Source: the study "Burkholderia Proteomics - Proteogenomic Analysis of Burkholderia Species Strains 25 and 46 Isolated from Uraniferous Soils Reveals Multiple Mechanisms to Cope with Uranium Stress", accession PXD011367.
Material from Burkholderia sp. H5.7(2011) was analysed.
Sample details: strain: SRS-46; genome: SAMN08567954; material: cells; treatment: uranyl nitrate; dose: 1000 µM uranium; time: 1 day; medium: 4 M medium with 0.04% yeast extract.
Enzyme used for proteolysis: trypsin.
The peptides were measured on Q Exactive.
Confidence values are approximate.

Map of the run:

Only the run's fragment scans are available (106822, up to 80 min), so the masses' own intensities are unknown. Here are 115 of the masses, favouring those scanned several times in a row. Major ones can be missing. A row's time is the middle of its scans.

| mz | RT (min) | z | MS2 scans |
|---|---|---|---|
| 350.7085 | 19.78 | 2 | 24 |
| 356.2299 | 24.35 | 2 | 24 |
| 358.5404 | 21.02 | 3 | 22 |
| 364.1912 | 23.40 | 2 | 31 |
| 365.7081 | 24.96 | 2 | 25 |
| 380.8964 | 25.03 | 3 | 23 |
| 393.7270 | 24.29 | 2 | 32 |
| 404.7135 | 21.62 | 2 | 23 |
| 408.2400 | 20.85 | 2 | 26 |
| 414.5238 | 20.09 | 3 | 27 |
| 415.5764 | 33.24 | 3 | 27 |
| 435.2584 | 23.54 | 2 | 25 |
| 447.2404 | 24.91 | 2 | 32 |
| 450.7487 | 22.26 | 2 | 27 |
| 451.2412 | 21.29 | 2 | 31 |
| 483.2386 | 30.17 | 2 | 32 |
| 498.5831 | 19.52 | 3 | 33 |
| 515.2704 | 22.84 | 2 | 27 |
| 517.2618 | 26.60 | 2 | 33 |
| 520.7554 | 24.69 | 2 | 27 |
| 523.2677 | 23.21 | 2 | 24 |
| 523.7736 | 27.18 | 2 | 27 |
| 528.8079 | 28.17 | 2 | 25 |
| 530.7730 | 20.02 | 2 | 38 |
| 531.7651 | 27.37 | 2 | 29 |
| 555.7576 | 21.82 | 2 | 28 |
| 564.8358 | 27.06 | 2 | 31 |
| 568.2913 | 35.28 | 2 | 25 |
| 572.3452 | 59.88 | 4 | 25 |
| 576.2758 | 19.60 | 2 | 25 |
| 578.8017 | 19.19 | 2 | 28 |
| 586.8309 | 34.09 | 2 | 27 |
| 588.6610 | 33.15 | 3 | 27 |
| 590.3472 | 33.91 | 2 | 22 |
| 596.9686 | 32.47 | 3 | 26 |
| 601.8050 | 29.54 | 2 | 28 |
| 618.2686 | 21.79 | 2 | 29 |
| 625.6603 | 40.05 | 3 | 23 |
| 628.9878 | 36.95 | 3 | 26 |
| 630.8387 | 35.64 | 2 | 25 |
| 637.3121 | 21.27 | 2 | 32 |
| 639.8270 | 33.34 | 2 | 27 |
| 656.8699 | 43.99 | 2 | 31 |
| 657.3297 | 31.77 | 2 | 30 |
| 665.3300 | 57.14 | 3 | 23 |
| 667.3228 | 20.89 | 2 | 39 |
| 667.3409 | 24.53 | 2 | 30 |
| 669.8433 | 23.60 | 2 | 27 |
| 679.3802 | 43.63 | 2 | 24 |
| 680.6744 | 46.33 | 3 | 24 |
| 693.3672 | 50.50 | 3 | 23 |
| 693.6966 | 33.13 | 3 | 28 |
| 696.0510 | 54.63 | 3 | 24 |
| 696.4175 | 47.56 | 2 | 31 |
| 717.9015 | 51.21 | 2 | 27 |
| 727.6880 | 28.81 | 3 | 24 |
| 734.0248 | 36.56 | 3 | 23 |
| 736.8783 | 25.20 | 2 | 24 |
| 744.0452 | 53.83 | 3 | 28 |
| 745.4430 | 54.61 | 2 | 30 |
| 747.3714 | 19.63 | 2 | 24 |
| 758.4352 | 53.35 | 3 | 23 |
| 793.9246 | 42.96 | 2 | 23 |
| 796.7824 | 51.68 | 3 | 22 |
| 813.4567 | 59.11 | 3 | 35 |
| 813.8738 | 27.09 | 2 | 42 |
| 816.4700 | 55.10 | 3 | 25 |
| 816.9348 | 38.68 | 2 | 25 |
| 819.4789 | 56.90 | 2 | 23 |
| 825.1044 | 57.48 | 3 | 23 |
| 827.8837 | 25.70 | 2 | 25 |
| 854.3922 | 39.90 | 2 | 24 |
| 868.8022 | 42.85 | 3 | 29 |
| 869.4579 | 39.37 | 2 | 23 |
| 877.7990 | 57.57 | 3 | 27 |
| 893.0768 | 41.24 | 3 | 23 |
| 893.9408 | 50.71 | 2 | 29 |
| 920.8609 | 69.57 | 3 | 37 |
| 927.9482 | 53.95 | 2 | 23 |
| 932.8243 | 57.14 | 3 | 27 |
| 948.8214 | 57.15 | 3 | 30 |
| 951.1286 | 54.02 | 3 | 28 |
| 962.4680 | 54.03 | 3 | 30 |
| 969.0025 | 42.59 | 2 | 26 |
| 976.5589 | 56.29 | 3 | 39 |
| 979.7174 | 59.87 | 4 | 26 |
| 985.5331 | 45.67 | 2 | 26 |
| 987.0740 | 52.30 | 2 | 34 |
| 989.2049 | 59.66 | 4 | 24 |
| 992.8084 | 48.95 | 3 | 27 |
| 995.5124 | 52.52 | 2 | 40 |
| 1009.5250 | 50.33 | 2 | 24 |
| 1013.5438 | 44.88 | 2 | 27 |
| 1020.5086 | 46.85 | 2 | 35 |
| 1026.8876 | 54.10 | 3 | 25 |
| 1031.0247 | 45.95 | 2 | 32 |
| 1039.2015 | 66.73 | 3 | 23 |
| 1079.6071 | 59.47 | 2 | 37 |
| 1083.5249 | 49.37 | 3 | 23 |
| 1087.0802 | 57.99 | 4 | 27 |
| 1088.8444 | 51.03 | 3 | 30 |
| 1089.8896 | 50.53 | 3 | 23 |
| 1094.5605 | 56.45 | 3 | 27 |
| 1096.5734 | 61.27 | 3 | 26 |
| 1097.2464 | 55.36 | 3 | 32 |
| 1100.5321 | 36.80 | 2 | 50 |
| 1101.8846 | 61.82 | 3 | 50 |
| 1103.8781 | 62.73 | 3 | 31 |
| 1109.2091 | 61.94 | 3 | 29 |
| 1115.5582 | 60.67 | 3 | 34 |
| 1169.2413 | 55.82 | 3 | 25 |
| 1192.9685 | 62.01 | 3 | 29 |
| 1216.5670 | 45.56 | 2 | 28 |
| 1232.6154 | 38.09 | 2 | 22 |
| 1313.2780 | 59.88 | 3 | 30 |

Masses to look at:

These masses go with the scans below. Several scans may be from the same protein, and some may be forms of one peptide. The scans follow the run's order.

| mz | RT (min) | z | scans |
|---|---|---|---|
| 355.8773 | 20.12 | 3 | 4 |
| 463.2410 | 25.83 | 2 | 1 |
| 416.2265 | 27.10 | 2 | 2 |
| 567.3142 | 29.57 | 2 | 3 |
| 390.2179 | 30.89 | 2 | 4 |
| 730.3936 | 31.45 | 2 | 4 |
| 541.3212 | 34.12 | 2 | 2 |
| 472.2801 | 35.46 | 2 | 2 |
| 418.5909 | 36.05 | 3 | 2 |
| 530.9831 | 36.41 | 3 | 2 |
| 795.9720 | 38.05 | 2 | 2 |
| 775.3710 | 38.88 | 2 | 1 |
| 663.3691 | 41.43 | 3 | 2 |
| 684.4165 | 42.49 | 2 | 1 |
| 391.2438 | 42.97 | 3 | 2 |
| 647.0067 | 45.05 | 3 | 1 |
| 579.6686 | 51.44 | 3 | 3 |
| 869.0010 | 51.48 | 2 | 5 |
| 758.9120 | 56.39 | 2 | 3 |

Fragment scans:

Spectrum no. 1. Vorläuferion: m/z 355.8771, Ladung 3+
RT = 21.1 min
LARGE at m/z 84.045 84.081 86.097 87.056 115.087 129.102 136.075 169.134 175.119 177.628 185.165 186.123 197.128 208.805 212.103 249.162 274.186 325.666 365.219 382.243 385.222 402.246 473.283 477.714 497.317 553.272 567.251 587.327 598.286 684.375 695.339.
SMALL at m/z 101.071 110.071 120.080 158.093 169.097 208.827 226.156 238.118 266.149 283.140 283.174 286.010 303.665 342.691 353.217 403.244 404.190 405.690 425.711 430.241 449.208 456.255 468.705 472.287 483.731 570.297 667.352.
Interpreted peaks: [(175.119, "y(1) +R"), (274.186, "y(2) +V"), (402.246, "y(3) +Q"), (473.283, "y(4) +A"), (587.327, "y(5) +N"), (684.375, "y(6) +P"), (342.691, "y(6) 2+"), (186.123, "b(2) +GK"), (283.174, "b(3) +P"), (382.243, "b(4) +V"), (158.093, "y(1)-NH3"), (385.222, "y(3)-NH3"), (456.255, "y(4)-NH3"), (570.297, "y(5)-NH3"), (667.352, "y(6)-NH3"), (169.097, "b(2)-NH3"), (266.149, "b(3)-NH3"), (365.219, "b(4)-NH3"), (283.140, "internal-PNA"), (84.045, "imm(Q-NH3)"), (84.081, "imm(K-NH3)"), (87.056, "imm(N)"), (101.071, "imm(Q)")]
Best candidate: GKPVPNAQVR (confidence 0.98)

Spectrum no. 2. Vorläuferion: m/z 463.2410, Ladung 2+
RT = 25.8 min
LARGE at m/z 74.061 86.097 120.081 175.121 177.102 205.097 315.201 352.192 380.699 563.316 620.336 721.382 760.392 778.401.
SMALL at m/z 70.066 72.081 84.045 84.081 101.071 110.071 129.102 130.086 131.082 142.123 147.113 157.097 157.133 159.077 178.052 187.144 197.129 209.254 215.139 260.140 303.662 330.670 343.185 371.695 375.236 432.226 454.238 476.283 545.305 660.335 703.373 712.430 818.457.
Interpreted peaks: [(175.121, "y(1) +R"), (375.236, "y(3) +SI"), (476.283, "y(4) +T"), (563.316, "y(5) +S"), (620.336, "y(6) +G"), (721.382, "y(7) +T"), (778.401, "y(8) +G"), (205.097, "b(2) +FG"), (545.305, "y(5)-H2O"), (703.373, "y(7)-H2O"), (352.192, "y(7)-H2O 2+"), (760.392, "y(8)-H2O"), (380.699, "y(8)-H2O 2+"), (177.102, "a(2)"), (454.238, "parent-H2O 2+"), (131.082, "internal-GT-CO"), (159.077, "internal-GT"), (74.061, "imm(T)"), (86.097, "imm(L/I)"), (120.081, "imm(F)")]
Best candidate: FGTGSTSIR (confidence 0.99)

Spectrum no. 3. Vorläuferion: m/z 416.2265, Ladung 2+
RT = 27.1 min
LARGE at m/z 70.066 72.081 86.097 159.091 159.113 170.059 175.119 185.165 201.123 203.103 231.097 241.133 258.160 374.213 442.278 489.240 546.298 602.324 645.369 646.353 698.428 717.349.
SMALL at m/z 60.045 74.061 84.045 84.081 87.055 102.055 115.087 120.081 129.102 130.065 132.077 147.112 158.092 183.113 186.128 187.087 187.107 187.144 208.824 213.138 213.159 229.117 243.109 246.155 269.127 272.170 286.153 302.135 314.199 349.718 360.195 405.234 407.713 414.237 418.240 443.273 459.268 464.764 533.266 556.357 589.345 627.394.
Interpreted peaks: [(175.119, "y(1) +R"), (360.195, "y(3) +GQ"), (459.268, "y(4) +V"), (546.298, "y(5) +S"), (645.369, "y(6) +V"), (286.153, "b(2) +WV"), (158.092, "y(1)-NH3"), (258.160, "a(2)"), (407.713, "parent-NH3 2+"), (60.045, "imm(S)"), (72.081, "imm(V)"), (84.045, "imm(Q-NH3)"), (159.091, "imm(W)")]
Best candidate: WVSVGQR (confidence 0.99)

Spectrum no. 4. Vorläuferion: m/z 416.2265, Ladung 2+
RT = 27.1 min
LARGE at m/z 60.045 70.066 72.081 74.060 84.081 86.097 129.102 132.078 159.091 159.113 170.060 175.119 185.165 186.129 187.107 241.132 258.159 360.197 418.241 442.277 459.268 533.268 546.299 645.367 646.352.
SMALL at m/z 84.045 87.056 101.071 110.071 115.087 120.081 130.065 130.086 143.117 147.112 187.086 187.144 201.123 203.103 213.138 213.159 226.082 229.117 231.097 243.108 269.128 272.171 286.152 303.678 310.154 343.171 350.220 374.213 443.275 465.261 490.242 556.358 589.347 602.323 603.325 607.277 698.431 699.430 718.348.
Same precursor as scan 3 and at about the same time. The peaks in common include scan 3's b(2), y(1), y(3), y(4), y(5) and y(6).
Interpreted peaks: [(175.119, "y(1) +R"), (360.197, "y(3) +GQ"), (459.268, "y(4) +V"), (546.299, "y(5) +S"), (645.367, "y(6) +V"), (286.152, "b(2) +WV"), (343.171, "y(3)-NH3"), (258.159, "a(2)"), (60.045, "imm(S)"), (72.081, "imm(V)"), (84.045, "imm(Q-NH3)"), (101.071, "imm(Q)"), (159.091, "imm(W)")]
Best candidate: WVSVGQR (confidence 0.99)

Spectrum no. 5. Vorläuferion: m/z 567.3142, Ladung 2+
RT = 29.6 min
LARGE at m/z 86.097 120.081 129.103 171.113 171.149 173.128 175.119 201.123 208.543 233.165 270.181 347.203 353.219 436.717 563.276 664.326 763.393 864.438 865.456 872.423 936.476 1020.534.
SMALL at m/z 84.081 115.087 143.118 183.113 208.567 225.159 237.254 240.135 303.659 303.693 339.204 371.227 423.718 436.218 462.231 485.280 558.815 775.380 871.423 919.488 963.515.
Interpreted peaks: [(175.119, "y(1) +R"), (347.203, "y(3) +AT"), (462.231, "y(4) +D"), (563.276, "y(5) +T"), (664.326, "y(6) +T"), (763.393, "y(7) +V"), (864.438, "y(8) +T"), (963.515, "y(9) +V"), (1020.534, "y(10) +G"), (171.113, "b(2) +LG"), (270.181, "b(3) +V"), (371.227, "b(4) +T"), (423.718, "y(8)-H2O 2+"), (353.219, "b(4)-H2O"), (143.118, "a(2)"), (173.128, "internal-VT-CO"), (183.113, "internal-VT-H2O"), (201.123, "internal-VT"), (86.097, "imm(L/I)")]
Best candidate: LGVTVTTDATR (confidence 0.99)

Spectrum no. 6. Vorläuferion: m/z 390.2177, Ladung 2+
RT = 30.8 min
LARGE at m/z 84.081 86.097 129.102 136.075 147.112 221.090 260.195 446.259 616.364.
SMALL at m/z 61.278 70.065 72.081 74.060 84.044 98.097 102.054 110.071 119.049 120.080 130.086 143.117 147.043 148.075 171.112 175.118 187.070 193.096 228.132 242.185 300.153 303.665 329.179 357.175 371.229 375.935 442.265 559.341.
Interpreted peaks: [(147.112, "y(1) +K"), (260.195, "y(2) +I"), (446.259, "y(4) +GE"), (559.341, "y(5) +L"), (616.364, "y(6) +G"), (221.090, "b(2) +YG"), (129.102, "y(1)-H2O"), (130.086, "y(1)-NH3"), (242.185, "y(2)-H2O"), (371.229, "y(3)-H2O"), (193.096, "a(2)"), (143.117, "internal-GL-CO"), (171.112, "internal-GL"), (187.070, "internal-GE"), (228.132, "internal-GLG"), (300.153, "internal-LGE"), (357.175, "internal-GLGE"), (84.044, "imm(E-H2O)"), (84.081, "imm(K-NH3)"), (86.097, "imm(L/I)"), (102.054, "imm(E)"), (136.075, "imm(Y)")]
Best candidate: YGLGEIK (confidence 0.90)

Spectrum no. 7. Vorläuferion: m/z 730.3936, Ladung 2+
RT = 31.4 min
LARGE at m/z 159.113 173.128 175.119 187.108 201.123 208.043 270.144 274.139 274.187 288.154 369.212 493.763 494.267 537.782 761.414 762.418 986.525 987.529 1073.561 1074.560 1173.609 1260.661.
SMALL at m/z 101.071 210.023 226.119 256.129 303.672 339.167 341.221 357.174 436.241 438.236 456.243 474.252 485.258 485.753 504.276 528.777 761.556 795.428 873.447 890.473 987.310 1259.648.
Interpreted peaks: [(175.119, "y(1) +R"), (274.187, "y(2) +V"), (504.276, "y(4) +TE"), (761.414, "y(7) +GTV"), (986.525, "y(9) +PQ"), (493.763, "y(9) 2+"), (1073.561, "y(10) +S"), (1259.648, "y(12) +SV"), (201.123, "b(2) +TV"), (288.154, "b(3) +S"), (474.252, "b(5) +VS"), (485.258, "y(9)-NH3 2+"), (270.144, "b(3)-H2O"), (369.212, "b(4)-H2O"), (456.243, "b(5)-H2O"), (173.128, "a(2)"), (159.113, "internal-VS-CO"), (187.108, "internal-VS"), (226.119, "internal-PQ"), (256.129, "internal-SVS-H2O"), (274.139, "internal-SVS"), (101.071, "imm(Q)")]
Best candidate: TVSVSPQGTVTEVR (confidence 0.99)

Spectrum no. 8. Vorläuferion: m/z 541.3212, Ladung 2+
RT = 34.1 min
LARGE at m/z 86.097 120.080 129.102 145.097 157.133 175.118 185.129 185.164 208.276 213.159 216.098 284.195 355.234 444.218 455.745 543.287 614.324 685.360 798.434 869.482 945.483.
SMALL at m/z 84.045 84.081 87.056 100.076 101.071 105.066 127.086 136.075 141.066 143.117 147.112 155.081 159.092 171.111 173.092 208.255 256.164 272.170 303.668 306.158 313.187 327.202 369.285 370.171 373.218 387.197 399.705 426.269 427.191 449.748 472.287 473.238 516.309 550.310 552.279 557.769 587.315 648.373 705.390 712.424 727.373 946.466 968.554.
Interpreted peaks: [(175.118, "y(1) +R"), (387.197, "y(3) +PD"), (444.218, "y(4) +G"), (543.287, "y(5) +V"), (614.324, "y(6) +A"), (685.360, "y(7) +A"), (869.482, "y(9) +AI"), (968.554, "y(10) +V"), (213.159, "b(2) +IV"), (284.195, "b(3) +A"), (370.171, "y(3)-NH3"), (427.191, "y(4)-NH3"), (185.164, "a(2)"), (127.086, "internal-GP-CO"), (143.117, "internal-VA-CO"), (155.081, "internal-GP"), (157.133, "internal-AI-CO"), (171.111, "internal-VA"), (185.129, "internal-AI"), (256.164, "internal-AIA"), (327.202, "internal-AIAA"), (355.234, "internal-VAIA"), (86.097, "imm(L/I)")]
Best candidate: IVAIAAVGPDR (confidence 0.99)

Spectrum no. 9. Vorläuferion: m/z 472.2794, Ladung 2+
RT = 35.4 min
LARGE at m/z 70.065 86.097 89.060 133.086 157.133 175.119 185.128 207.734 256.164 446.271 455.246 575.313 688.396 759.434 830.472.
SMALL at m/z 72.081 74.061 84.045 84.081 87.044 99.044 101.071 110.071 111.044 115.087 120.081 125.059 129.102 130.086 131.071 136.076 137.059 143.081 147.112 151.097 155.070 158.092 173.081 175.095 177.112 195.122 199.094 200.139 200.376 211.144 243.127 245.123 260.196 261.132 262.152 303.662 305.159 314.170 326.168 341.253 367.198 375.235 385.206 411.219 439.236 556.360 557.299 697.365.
Interpreted peaks: [(175.119, "y(1) +R"), (262.152, "y(2) +S"), (375.235, "y(3) +L"), (446.271, "y(4) +A"), (575.313, "y(5) +E"), (688.396, "y(6) +I"), (759.434, "y(7) +A"), (830.472, "y(8) +A"), (185.128, "b(2) +LA"), (256.164, "b(3) +A"), (158.092, "y(1)-NH3"), (245.123, "y(2)-NH3"), (557.299, "y(5)-H2O"), (157.133, "a(2)"), (115.087, "internal-AA-CO"), (143.081, "internal-AA"), (314.170, "internal-AIE"), (385.206, "internal-AAIE"), (84.045, "imm(E-H2O)"), (86.097, "imm(L/I)")]
Best candidate: LAAIEALSR (confidence 0.90)

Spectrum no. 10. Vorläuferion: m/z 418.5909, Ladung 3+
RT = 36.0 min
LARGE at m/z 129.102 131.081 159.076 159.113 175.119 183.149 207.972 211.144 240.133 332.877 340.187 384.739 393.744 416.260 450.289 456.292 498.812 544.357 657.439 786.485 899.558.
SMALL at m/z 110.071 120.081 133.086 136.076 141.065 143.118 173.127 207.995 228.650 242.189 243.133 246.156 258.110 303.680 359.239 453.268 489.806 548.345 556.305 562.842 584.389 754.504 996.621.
Interpreted peaks: no assignments
Best candidate: not identified

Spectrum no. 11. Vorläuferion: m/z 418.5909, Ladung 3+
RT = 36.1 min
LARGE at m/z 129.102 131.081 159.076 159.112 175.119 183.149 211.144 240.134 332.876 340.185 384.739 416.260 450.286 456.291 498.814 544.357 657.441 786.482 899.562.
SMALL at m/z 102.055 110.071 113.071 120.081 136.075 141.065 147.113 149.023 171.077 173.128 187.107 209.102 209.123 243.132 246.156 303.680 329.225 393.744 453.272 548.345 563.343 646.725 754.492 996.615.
Interpreted peaks: [(175.119, "y(1) +R"), (246.156, "y(2) +A"), (544.357, "y(5) +K[Methyl]GV"), (657.441, "y(6) +I"), (329.225, "y(6) 2+"), (786.482, "y(7) +E"), (393.744, "y(7) 2+"), (899.562, "y(8) +I"), (450.286, "y(8) 2+"), (996.615, "y(9) +P"), (498.814, "y(9) 2+"), (332.876, "y(9) 3+"), (548.345, "y(10) 2+ +V"), (159.076, "b(2) +AS"), (384.739, "y(7)-H2O 2+"), (141.065, "b(2)-H2O"), (240.134, "b(3)-H2O"), (131.081, "a(2)"), (159.112, "internal-SV-CO"), (183.149, "internal-PI-CO"), (187.107, "internal-SV"), (211.144, "internal-PI"), (243.132, "internal-IE"), (340.185, "internal-PIE"), (453.272, "internal-PIEI"), (102.055, "imm(E)")]
Best candidate: ASVPIEIK[Methyl]GVAR (confidence 0.25)

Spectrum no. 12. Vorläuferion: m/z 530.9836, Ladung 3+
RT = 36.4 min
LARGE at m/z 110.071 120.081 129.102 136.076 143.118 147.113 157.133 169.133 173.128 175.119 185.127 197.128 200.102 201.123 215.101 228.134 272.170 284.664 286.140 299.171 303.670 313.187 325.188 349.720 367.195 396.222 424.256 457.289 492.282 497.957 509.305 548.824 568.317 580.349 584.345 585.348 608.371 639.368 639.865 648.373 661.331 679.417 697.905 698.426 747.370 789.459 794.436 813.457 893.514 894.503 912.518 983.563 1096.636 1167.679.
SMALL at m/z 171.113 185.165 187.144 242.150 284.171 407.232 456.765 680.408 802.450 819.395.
Interpreted peaks: [(175.119, "y(1) +R"), (272.170, "y(2) +P"), (457.289, "y(4) +GK"), (585.348, "y(5) +Q"), (698.426, "y(6) +L"), (349.720, "y(6) 2+"), (813.457, "y(7) +D"), (407.232, "y(7) 2+"), (912.518, "y(8) +V"), (456.765, "y(8) 2+"), (983.563, "y(9) +A"), (492.282, "y(9) 2+"), (1096.636, "y(10) +L"), (548.824, "y(10) 2+"), (1167.679, "y(11) +A"), (584.345, "y(11) 2+"), (648.373, "y(12) 2+ +Q"), (697.905, "y(13) 2+ +V"), (497.957, "y(14) 3+ +P"), (197.128, "b(2) +VP"), (424.256, "b(4) +VQ"), (608.371, "b(6) +AL"), (679.417, "b(7) +A"), (893.514, "b(9) +VD"), (568.317, "y(5)-NH3"), (284.664, "y(5)-NH3 2+"), (894.503, "y(8)-H2O"), (639.368, "y(12)-H2O 2+"), (639.865, "y(12)-NH3 2+"), (169.133, "a(2)"), (143.118, "internal-AV-CO"), (157.133, "internal-AL-CO"), (171.113, "internal-AV"), (185.127, "internal-AL"), (200.102, "internal-QA"), (215.101, "internal-VD"), (228.134, "internal-VQ"), (242.150, "internal-LQ"), (286.140, "internal-AVD"), (299.171, "internal-VQA"), (313.187, "internal-QAL"), (325.188, "internal-PVQ"), (396.222, "internal-PVQA"), (509.305, "internal-PVQAL")]
Best candidate: VPVQALAVDLQGKPR (confidence 0.99)

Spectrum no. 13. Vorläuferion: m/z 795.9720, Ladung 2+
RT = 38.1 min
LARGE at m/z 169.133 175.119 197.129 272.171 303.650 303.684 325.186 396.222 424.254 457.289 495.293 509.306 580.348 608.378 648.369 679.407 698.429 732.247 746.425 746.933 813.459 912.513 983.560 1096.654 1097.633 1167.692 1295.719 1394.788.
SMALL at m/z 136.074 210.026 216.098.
The same neutral mass as scan 12, in a different charge state, but 2 min later. Recurring here: scan 12's y(4), y(6), y(7), y(8), y(9), y(10), y(11) and y(12) 2+.
Interpreted peaks: [(175.119, "y(1) +R"), (272.171, "y(2) +P"), (457.289, "y(4) +GK"), (698.429, "y(6) +LQ"), (813.459, "y(7) +D"), (912.513, "y(8) +V"), (983.560, "y(9) +A"), (1096.654, "y(10) +L"), (1167.692, "y(11) +A"), (1295.719, "y(12) +Q"), (648.369, "y(12) 2+"), (1394.788, "y(13) +V"), (746.425, "y(14) 2+ +P"), (197.129, "b(2) +VP"), (424.254, "b(4) +VQ"), (495.293, "b(5) +A"), (608.378, "b(6) +L"), (679.407, "b(7) +A"), (169.133, "a(2)"), (325.186, "internal-PVQ"), (396.222, "internal-PVQA"), (509.306, "internal-PVQAL"), (580.348, "internal-PVQALA"), (746.933, "y(14) 2+ iso1")]
Best candidate: VPVQALAVDLQGKPR (confidence 0.99)

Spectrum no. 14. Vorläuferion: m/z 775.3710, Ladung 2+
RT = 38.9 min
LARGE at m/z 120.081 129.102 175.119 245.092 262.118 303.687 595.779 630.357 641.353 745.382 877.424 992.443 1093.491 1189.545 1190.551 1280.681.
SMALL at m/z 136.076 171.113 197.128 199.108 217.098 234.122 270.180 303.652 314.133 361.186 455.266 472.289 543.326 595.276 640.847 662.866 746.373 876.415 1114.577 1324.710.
Interpreted peaks: [(175.119, "y(1) +R"), (472.289, "y(4) +PTV"), (745.382, "y(7) +GSE"), (876.415, "y(8) +M"), (1189.545, "y(11) +PTD"), (595.276, "y(11) 2+"), (262.118, "b(2) +FN"), (361.186, "b(3) +V"), (455.266, "y(4)-NH3"), (245.092, "b(2)-NH3"), (234.122, "a(2)"), (171.113, "internal-PT-CO"), (197.128, "internal-VP"), (199.108, "internal-PT"), (314.133, "internal-PTD"), (120.081, "imm(F)")]
Best candidate: FNVPTDMGSEPTVR (confidence 0.90)

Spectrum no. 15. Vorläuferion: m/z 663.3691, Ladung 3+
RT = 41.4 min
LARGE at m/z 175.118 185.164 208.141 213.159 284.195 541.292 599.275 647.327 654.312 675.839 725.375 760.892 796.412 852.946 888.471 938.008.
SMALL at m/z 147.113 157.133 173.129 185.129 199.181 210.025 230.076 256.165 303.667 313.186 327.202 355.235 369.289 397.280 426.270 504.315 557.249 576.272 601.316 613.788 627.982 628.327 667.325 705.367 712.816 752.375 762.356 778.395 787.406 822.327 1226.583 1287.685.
Compared with scan 8, the neutral mass is about 906.46 Da heavier. Recurring here: scan 8's b(2), b(3) and y(1).
Interpreted peaks: [(175.118, "y(1) +R"), (778.395, "y(8)"), (541.292, "y(10) 2+ +RF"), (647.327, "y(12) 2+ +PD"), (675.839, "y(13) 2+ +G"), (725.375, "y(14) 2+ +V"), (760.892, "y(15) 2+ +A"), (796.412, "y(16) 2+ +A"), (852.946, "y(17) 2+ +I"), (888.471, "y(18) 2+ +A"), (938.008, "y(19) 2+ +V"), (213.159, "b(2) +IV"), (284.195, "b(3) +A"), (397.280, "b(4) +I"), (667.325, "y(13)-NH3 2+"), (752.375, "y(15)-NH3 2+"), (787.406, "y(16)-H2O 2+"), (185.164, "a(2)"), (157.133, "internal-AI-CO"), (185.129, "internal-AI"), (256.165, "internal-AIA"), (327.202, "internal-AIAA"), (355.235, "internal-VAIA")]
Best candidate: IVAIAAVGPDRFGTGSTSIR (confidence 0.99)

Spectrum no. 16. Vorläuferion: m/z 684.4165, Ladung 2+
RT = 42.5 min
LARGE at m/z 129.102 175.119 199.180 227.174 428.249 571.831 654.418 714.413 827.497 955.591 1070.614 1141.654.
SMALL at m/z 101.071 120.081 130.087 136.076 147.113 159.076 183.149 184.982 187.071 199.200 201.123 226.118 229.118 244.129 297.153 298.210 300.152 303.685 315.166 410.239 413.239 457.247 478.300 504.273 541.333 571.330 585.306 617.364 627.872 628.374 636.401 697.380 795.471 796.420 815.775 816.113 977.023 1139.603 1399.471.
Interpreted peaks: [(175.119, "y(1) +R"), (504.273, "y(4) +TLD"), (617.364, "y(5) +L"), (714.413, "y(6) +P"), (827.497, "y(7) +L"), (955.591, "y(8) +K"), (478.300, "y(8) 2+"), (1070.614, "y(9) +D"), (1141.654, "y(10) +A"), (571.330, "y(10) 2+"), (627.872, "y(11) 2+ +I"), (227.174, "b(2) +LI"), (298.210, "b(3) +A"), (413.239, "b(4) +D"), (541.333, "b(5) +K"), (654.418, "b(6) +L"), (697.380, "y(6)-NH3"), (636.401, "b(6)-H2O"), (199.180, "a(2)"), (159.076, "internal-AD-CO"), (187.071, "internal-AD"), (201.123, "internal-LD-CO"), (229.118, "internal-LD"), (244.129, "internal-DK"), (300.152, "internal-IAD"), (315.166, "internal-ADK"), (428.249, "internal-IADK"), (571.831, "y(10) 2+ iso1"), (628.374, "y(11) 2+ iso1")]
Best candidate: LIADKLPLTLDR (confidence 0.99)

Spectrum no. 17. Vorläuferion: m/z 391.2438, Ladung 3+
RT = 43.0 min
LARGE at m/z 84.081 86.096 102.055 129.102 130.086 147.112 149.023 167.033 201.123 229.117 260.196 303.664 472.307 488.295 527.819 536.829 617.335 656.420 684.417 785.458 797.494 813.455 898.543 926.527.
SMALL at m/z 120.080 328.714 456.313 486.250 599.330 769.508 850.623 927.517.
Interpreted peaks: [(147.112, "y(1) +K"), (260.196, "y(2) +L"), (456.313, "y(4) +PV"), (472.307, "y(8) 2+"), (536.829, "y(9) 2+ +E"), (229.117, "b(2) +VE"), (813.455, "b(7)"), (129.102, "y(1)-H2O"), (130.086, "y(1)-NH3"), (527.819, "y(9)-H2O 2+"), (201.123, "a(2)"), (785.458, "a(7)"), (488.295, "internal-AFRL"), (84.081, "imm(K-NH3)"), (86.096, "imm(L/I)"), (102.055, "imm(E)"), (120.080, "imm(F)")]
Best candidate: VEAFRLPVLK (confidence 0.90)

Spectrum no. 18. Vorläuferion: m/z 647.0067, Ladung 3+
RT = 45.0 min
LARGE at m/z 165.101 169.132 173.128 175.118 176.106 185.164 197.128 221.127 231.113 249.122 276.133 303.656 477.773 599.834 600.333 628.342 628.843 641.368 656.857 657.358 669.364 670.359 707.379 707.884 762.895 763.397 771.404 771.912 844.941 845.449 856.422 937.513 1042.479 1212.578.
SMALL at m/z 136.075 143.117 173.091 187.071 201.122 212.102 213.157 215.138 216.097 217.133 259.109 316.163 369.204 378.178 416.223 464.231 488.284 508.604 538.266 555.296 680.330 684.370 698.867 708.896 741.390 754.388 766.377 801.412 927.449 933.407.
Interpreted peaks: [(175.118, "y(1) +R"), (416.223, "y(4) +PGS"), (477.773, "y(9) 2+"), (599.834, "y(11) 2+ +PF"), (628.342, "y(12) 2+ +G"), (656.857, "y(13) 2+ +G"), (707.379, "y(14) 2+ +T"), (771.404, "y(15) 2+ +Q"), (844.941, "y(16) 2+ +F"), (249.122, "b(2) +FT"), (555.296, "y(5)-NH3"), (741.390, "y(7)-NH3"), (937.513, "y(9)-NH3"), (698.867, "y(14)-NH3 2+"), (762.895, "y(15)-NH3 2+"), (231.113, "b(2)-H2O"), (378.178, "b(3)-H2O"), (801.412, "b(15)-NH3 2+"), (221.127, "a(2)"), (212.102, "internal-GGP"), (216.097, "internal-TGG"), (600.333, "y(11) 2+ iso1"), (628.843, "y(12) 2+ iso1"), (657.358, "y(13) 2+ iso1"), (707.884, "y(14) 2+ iso1"), (763.397, "y(15)-NH3 2+ iso1"), (771.912, "y(15) 2+ iso1"), (845.449, "y(16) 2+ iso1")]
Best candidate: FTFQTGGPFPVSVRPGSR isolated at M+2 (confidence 0.99)

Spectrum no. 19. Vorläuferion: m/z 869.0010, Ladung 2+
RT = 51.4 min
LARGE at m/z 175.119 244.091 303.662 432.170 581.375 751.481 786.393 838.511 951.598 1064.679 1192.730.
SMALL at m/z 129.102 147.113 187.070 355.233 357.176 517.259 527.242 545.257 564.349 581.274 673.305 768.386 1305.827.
Interpreted peaks: [(175.119, "y(1) +R"), (581.375, "y(5)"), (751.481, "y(7) +GL"), (838.511, "y(8) +S"), (951.598, "y(9) +I"), (1064.679, "y(10) +L"), (1192.730, "y(11) +Q"), (1305.827, "y(12) +L"), (432.170, "b(4)"), (545.257, "b(5) +L"), (673.305, "b(6) +Q"), (786.393, "b(7) +L"), (564.349, "y(5)-NH3"), (527.242, "b(5)-H2O"), (768.386, "b(7)-H2O"), (517.259, "a(5)"), (244.091, "internal-QD"), (355.233, "internal-LQL"), (357.176, "internal-QDL")]
Best candidate: STQDLQLISGLPPLVR (confidence 0.99)

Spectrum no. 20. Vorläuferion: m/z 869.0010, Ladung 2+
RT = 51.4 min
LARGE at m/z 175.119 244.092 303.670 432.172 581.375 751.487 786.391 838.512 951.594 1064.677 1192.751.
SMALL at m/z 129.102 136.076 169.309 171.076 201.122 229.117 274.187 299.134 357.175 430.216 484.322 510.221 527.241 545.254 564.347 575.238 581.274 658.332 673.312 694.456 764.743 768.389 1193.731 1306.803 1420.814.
The same precursor as scan 19 and at about the same time. Recurring here: scan 19's b(5), b(6), b(7), y(1), y(5), y(8), y(9) and y(10).
Interpreted peaks: [(175.119, "y(1) +R"), (274.187, "y(2) +V"), (484.322, "y(4) +PL"), (581.375, "y(5) +P"), (694.456, "y(6) +L"), (838.512, "y(8) +SG"), (951.594, "y(9) +I"), (1064.677, "y(10) +L"), (432.172, "b(4)"), (545.254, "b(5) +L"), (673.312, "b(6) +Q"), (786.391, "b(7) +L"), (564.347, "y(5)-NH3"), (171.076, "b(2)-H2O"), (299.134, "b(3)-H2O"), (527.241, "b(5)-H2O"), (768.389, "b(7)-H2O"), (201.122, "internal-IS"), (229.117, "internal-DL"), (244.092, "internal-QD"), (357.175, "internal-QDL")]
Best candidate: STQDLQLISGLPPLVR (confidence 0.99)

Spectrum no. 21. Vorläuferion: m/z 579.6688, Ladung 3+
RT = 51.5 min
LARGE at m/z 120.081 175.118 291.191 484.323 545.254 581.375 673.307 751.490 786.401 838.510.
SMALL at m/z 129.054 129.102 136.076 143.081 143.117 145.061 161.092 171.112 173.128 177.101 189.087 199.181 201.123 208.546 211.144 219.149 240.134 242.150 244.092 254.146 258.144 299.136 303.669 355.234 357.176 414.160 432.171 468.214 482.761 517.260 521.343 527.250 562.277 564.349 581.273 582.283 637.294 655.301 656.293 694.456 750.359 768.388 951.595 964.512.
The same neutral mass as scan 19, at another charge and at about the same time. Recurring here: that scan's b(4), b(5), b(6), b(7), y(1), y(5), y(8) and y(9).
Interpreted peaks: [(175.118, "y(1) +R"), (484.323, "y(4) +PLV"), (581.375, "y(5) +P"), (291.191, "y(5) 2+"), (694.456, "y(6) +L"), (838.510, "y(8) +SG"), (951.595, "y(9) +I"), (189.087, "b(2) +ST"), (432.171, "b(4) +QD"), (545.254, "b(5) +L"), (673.307, "b(6) +Q"), (786.401, "b(7) +L"), (564.349, "y(5)-NH3"), (299.136, "b(3)-H2O"), (414.160, "b(4)-H2O"), (527.250, "b(5)-H2O"), (655.301, "b(6)-H2O"), (656.293, "b(6)-NH3"), (768.388, "b(7)-H2O"), (161.092, "a(2)"), (517.260, "a(5)"), (143.117, "internal-GL-CO"), (145.061, "internal-SG"), (171.112, "internal-GL"), (173.128, "internal-IS-CO"), (201.123, "internal-IS"), (211.144, "internal-LP"), (240.134, "internal-ISG-H2O"), (242.150, "internal-LQ"), (244.092, "internal-QD"), (258.144, "internal-ISG"), (355.234, "internal-LQL"), (357.176, "internal-QDL")]
Best candidate: STQDLQLISGLPPLVR (confidence 0.99)

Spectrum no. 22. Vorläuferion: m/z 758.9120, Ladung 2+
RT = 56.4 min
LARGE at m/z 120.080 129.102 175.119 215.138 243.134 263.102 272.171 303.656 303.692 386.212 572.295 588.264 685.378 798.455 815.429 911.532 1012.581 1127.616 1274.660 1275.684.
Interpreted peaks: [(175.119, "y(1) +R"), (272.171, "y(2) +P"), (386.212, "y(3) +N"), (572.295, "y(4) +W"), (685.378, "y(5) +L"), (798.455, "y(6) +L"), (911.532, "y(7) +L"), (1012.581, "y(8) +T"), (1127.616, "y(9) +D"), (243.134, "b(2) +EL"), (588.264, "b(5)-H2O"), (215.138, "a(2)"), (263.102, "internal-FD"), (120.080, "imm(F)")]
Best candidate: ELFDTLLLWNPR (confidence 0.99)

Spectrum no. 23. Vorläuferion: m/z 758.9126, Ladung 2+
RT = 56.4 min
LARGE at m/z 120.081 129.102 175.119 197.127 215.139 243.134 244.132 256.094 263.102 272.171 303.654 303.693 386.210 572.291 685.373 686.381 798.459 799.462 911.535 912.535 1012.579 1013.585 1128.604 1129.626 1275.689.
Same precursor as scan 22 and at about the same time. The peaks in common include that scan's y(1), y(2), y(3), y(4), y(5), y(6), y(7) and y(8).
Interpreted peaks: [(175.119, "y(1) +R"), (272.171, "y(2) +P"), (386.210, "y(3) +N"), (572.291, "y(4) +W"), (685.373, "y(5) +L"), (798.459, "y(6) +L"), (911.535, "y(7) +L"), (1012.579, "y(8) +T"), (243.134, "b(2) +EL"), (215.139, "a(2)"), (263.102, "internal-FD"), (120.081, "imm(F)")]
Best candidate: ELFDTLLLWNPR (confidence 0.99)

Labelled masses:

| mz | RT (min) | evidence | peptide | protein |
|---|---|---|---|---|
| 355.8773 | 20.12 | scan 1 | GKPVPNAQVR | Alpha-2-macroglobulin (A0A119M7U7) |
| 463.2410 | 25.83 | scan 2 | FGTGSTSIR | Alpha-2-macroglobulin (A0A119M7U7) |
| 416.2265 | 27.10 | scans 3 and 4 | WVSVGQR | Alpha-2-macroglobulin (A0A119M7U7) |
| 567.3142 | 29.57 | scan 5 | LGVTVTTDATR | Alpha-2-macroglobulin (A0A119M7U7) |
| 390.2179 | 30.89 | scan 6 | YGLGEIK | Alpha-2-macroglobulin (A0A119M7U7) |
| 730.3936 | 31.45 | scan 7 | TVSVSPQGTVTEVR | a variant or close relative of Alpha-2-macroglobulin (A0A119M7U7) |
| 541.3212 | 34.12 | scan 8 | IVAIAAVGPDR | Alpha-2-macroglobulin (A0A119M7U7) |
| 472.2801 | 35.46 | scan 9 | LAAIEALSR | Alpha-2-macroglobulin (A0A119M7U7) |
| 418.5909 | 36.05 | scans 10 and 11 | ASVPIEIK[Methyl]GVAR (only a guess) | Alpha-2-macroglobulin (A0A119M7U7), if the peptide is right |
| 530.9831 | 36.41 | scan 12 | VPVQALAVDLQGKPR | Alpha-2-macroglobulin (A0A119M7U7) |
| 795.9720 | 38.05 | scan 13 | VPVQALAVDLQGKPR | Alpha-2-macroglobulin (A0A119M7U7) |
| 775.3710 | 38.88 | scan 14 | FNVPTDMGSEPTVR | a variant or close relative of Alpha-2-macroglobulin (A0A119M7U7) |
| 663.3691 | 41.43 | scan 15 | IVAIAAVGPDRFGTGSTSIR | Alpha-2-macroglobulin (A0A119M7U7) |
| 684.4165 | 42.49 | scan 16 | LIADKLPLTLDR | Alpha-2-macroglobulin (A0A119M7U7) |
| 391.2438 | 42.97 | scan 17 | VEAFRLPVLK | Alpha-2-macroglobulin (A0A119M7U7) |
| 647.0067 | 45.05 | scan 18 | FTFQTGGPFPVSVRPGSR isolated at M+2 | Alpha-2-macroglobulin (A0A119M7U7) |
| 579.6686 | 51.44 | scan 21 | STQDLQLISGLPPLVR | Alpha-2-macroglobulin (A0A119M7U7) |
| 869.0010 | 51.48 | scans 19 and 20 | STQDLQLISGLPPLVR | Alpha-2-macroglobulin (A0A119M7U7) |
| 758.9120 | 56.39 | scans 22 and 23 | ELFDTLLLWNPR | Alpha-2-macroglobulin (A0A119M7U7) |

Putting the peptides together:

- Scans 1, 2, 3, 4, 5, 6, 7, 8, 9, 12, 13, 14, 15, 16, 17, 18, 19, 20, 21, 22 and 23: 16 peptides of Alpha-2-macroglobulin (WL73_28320, A0A119M7U7, Burkholderia ubonensis) or of its close relatives. Scan 11 may belong here too.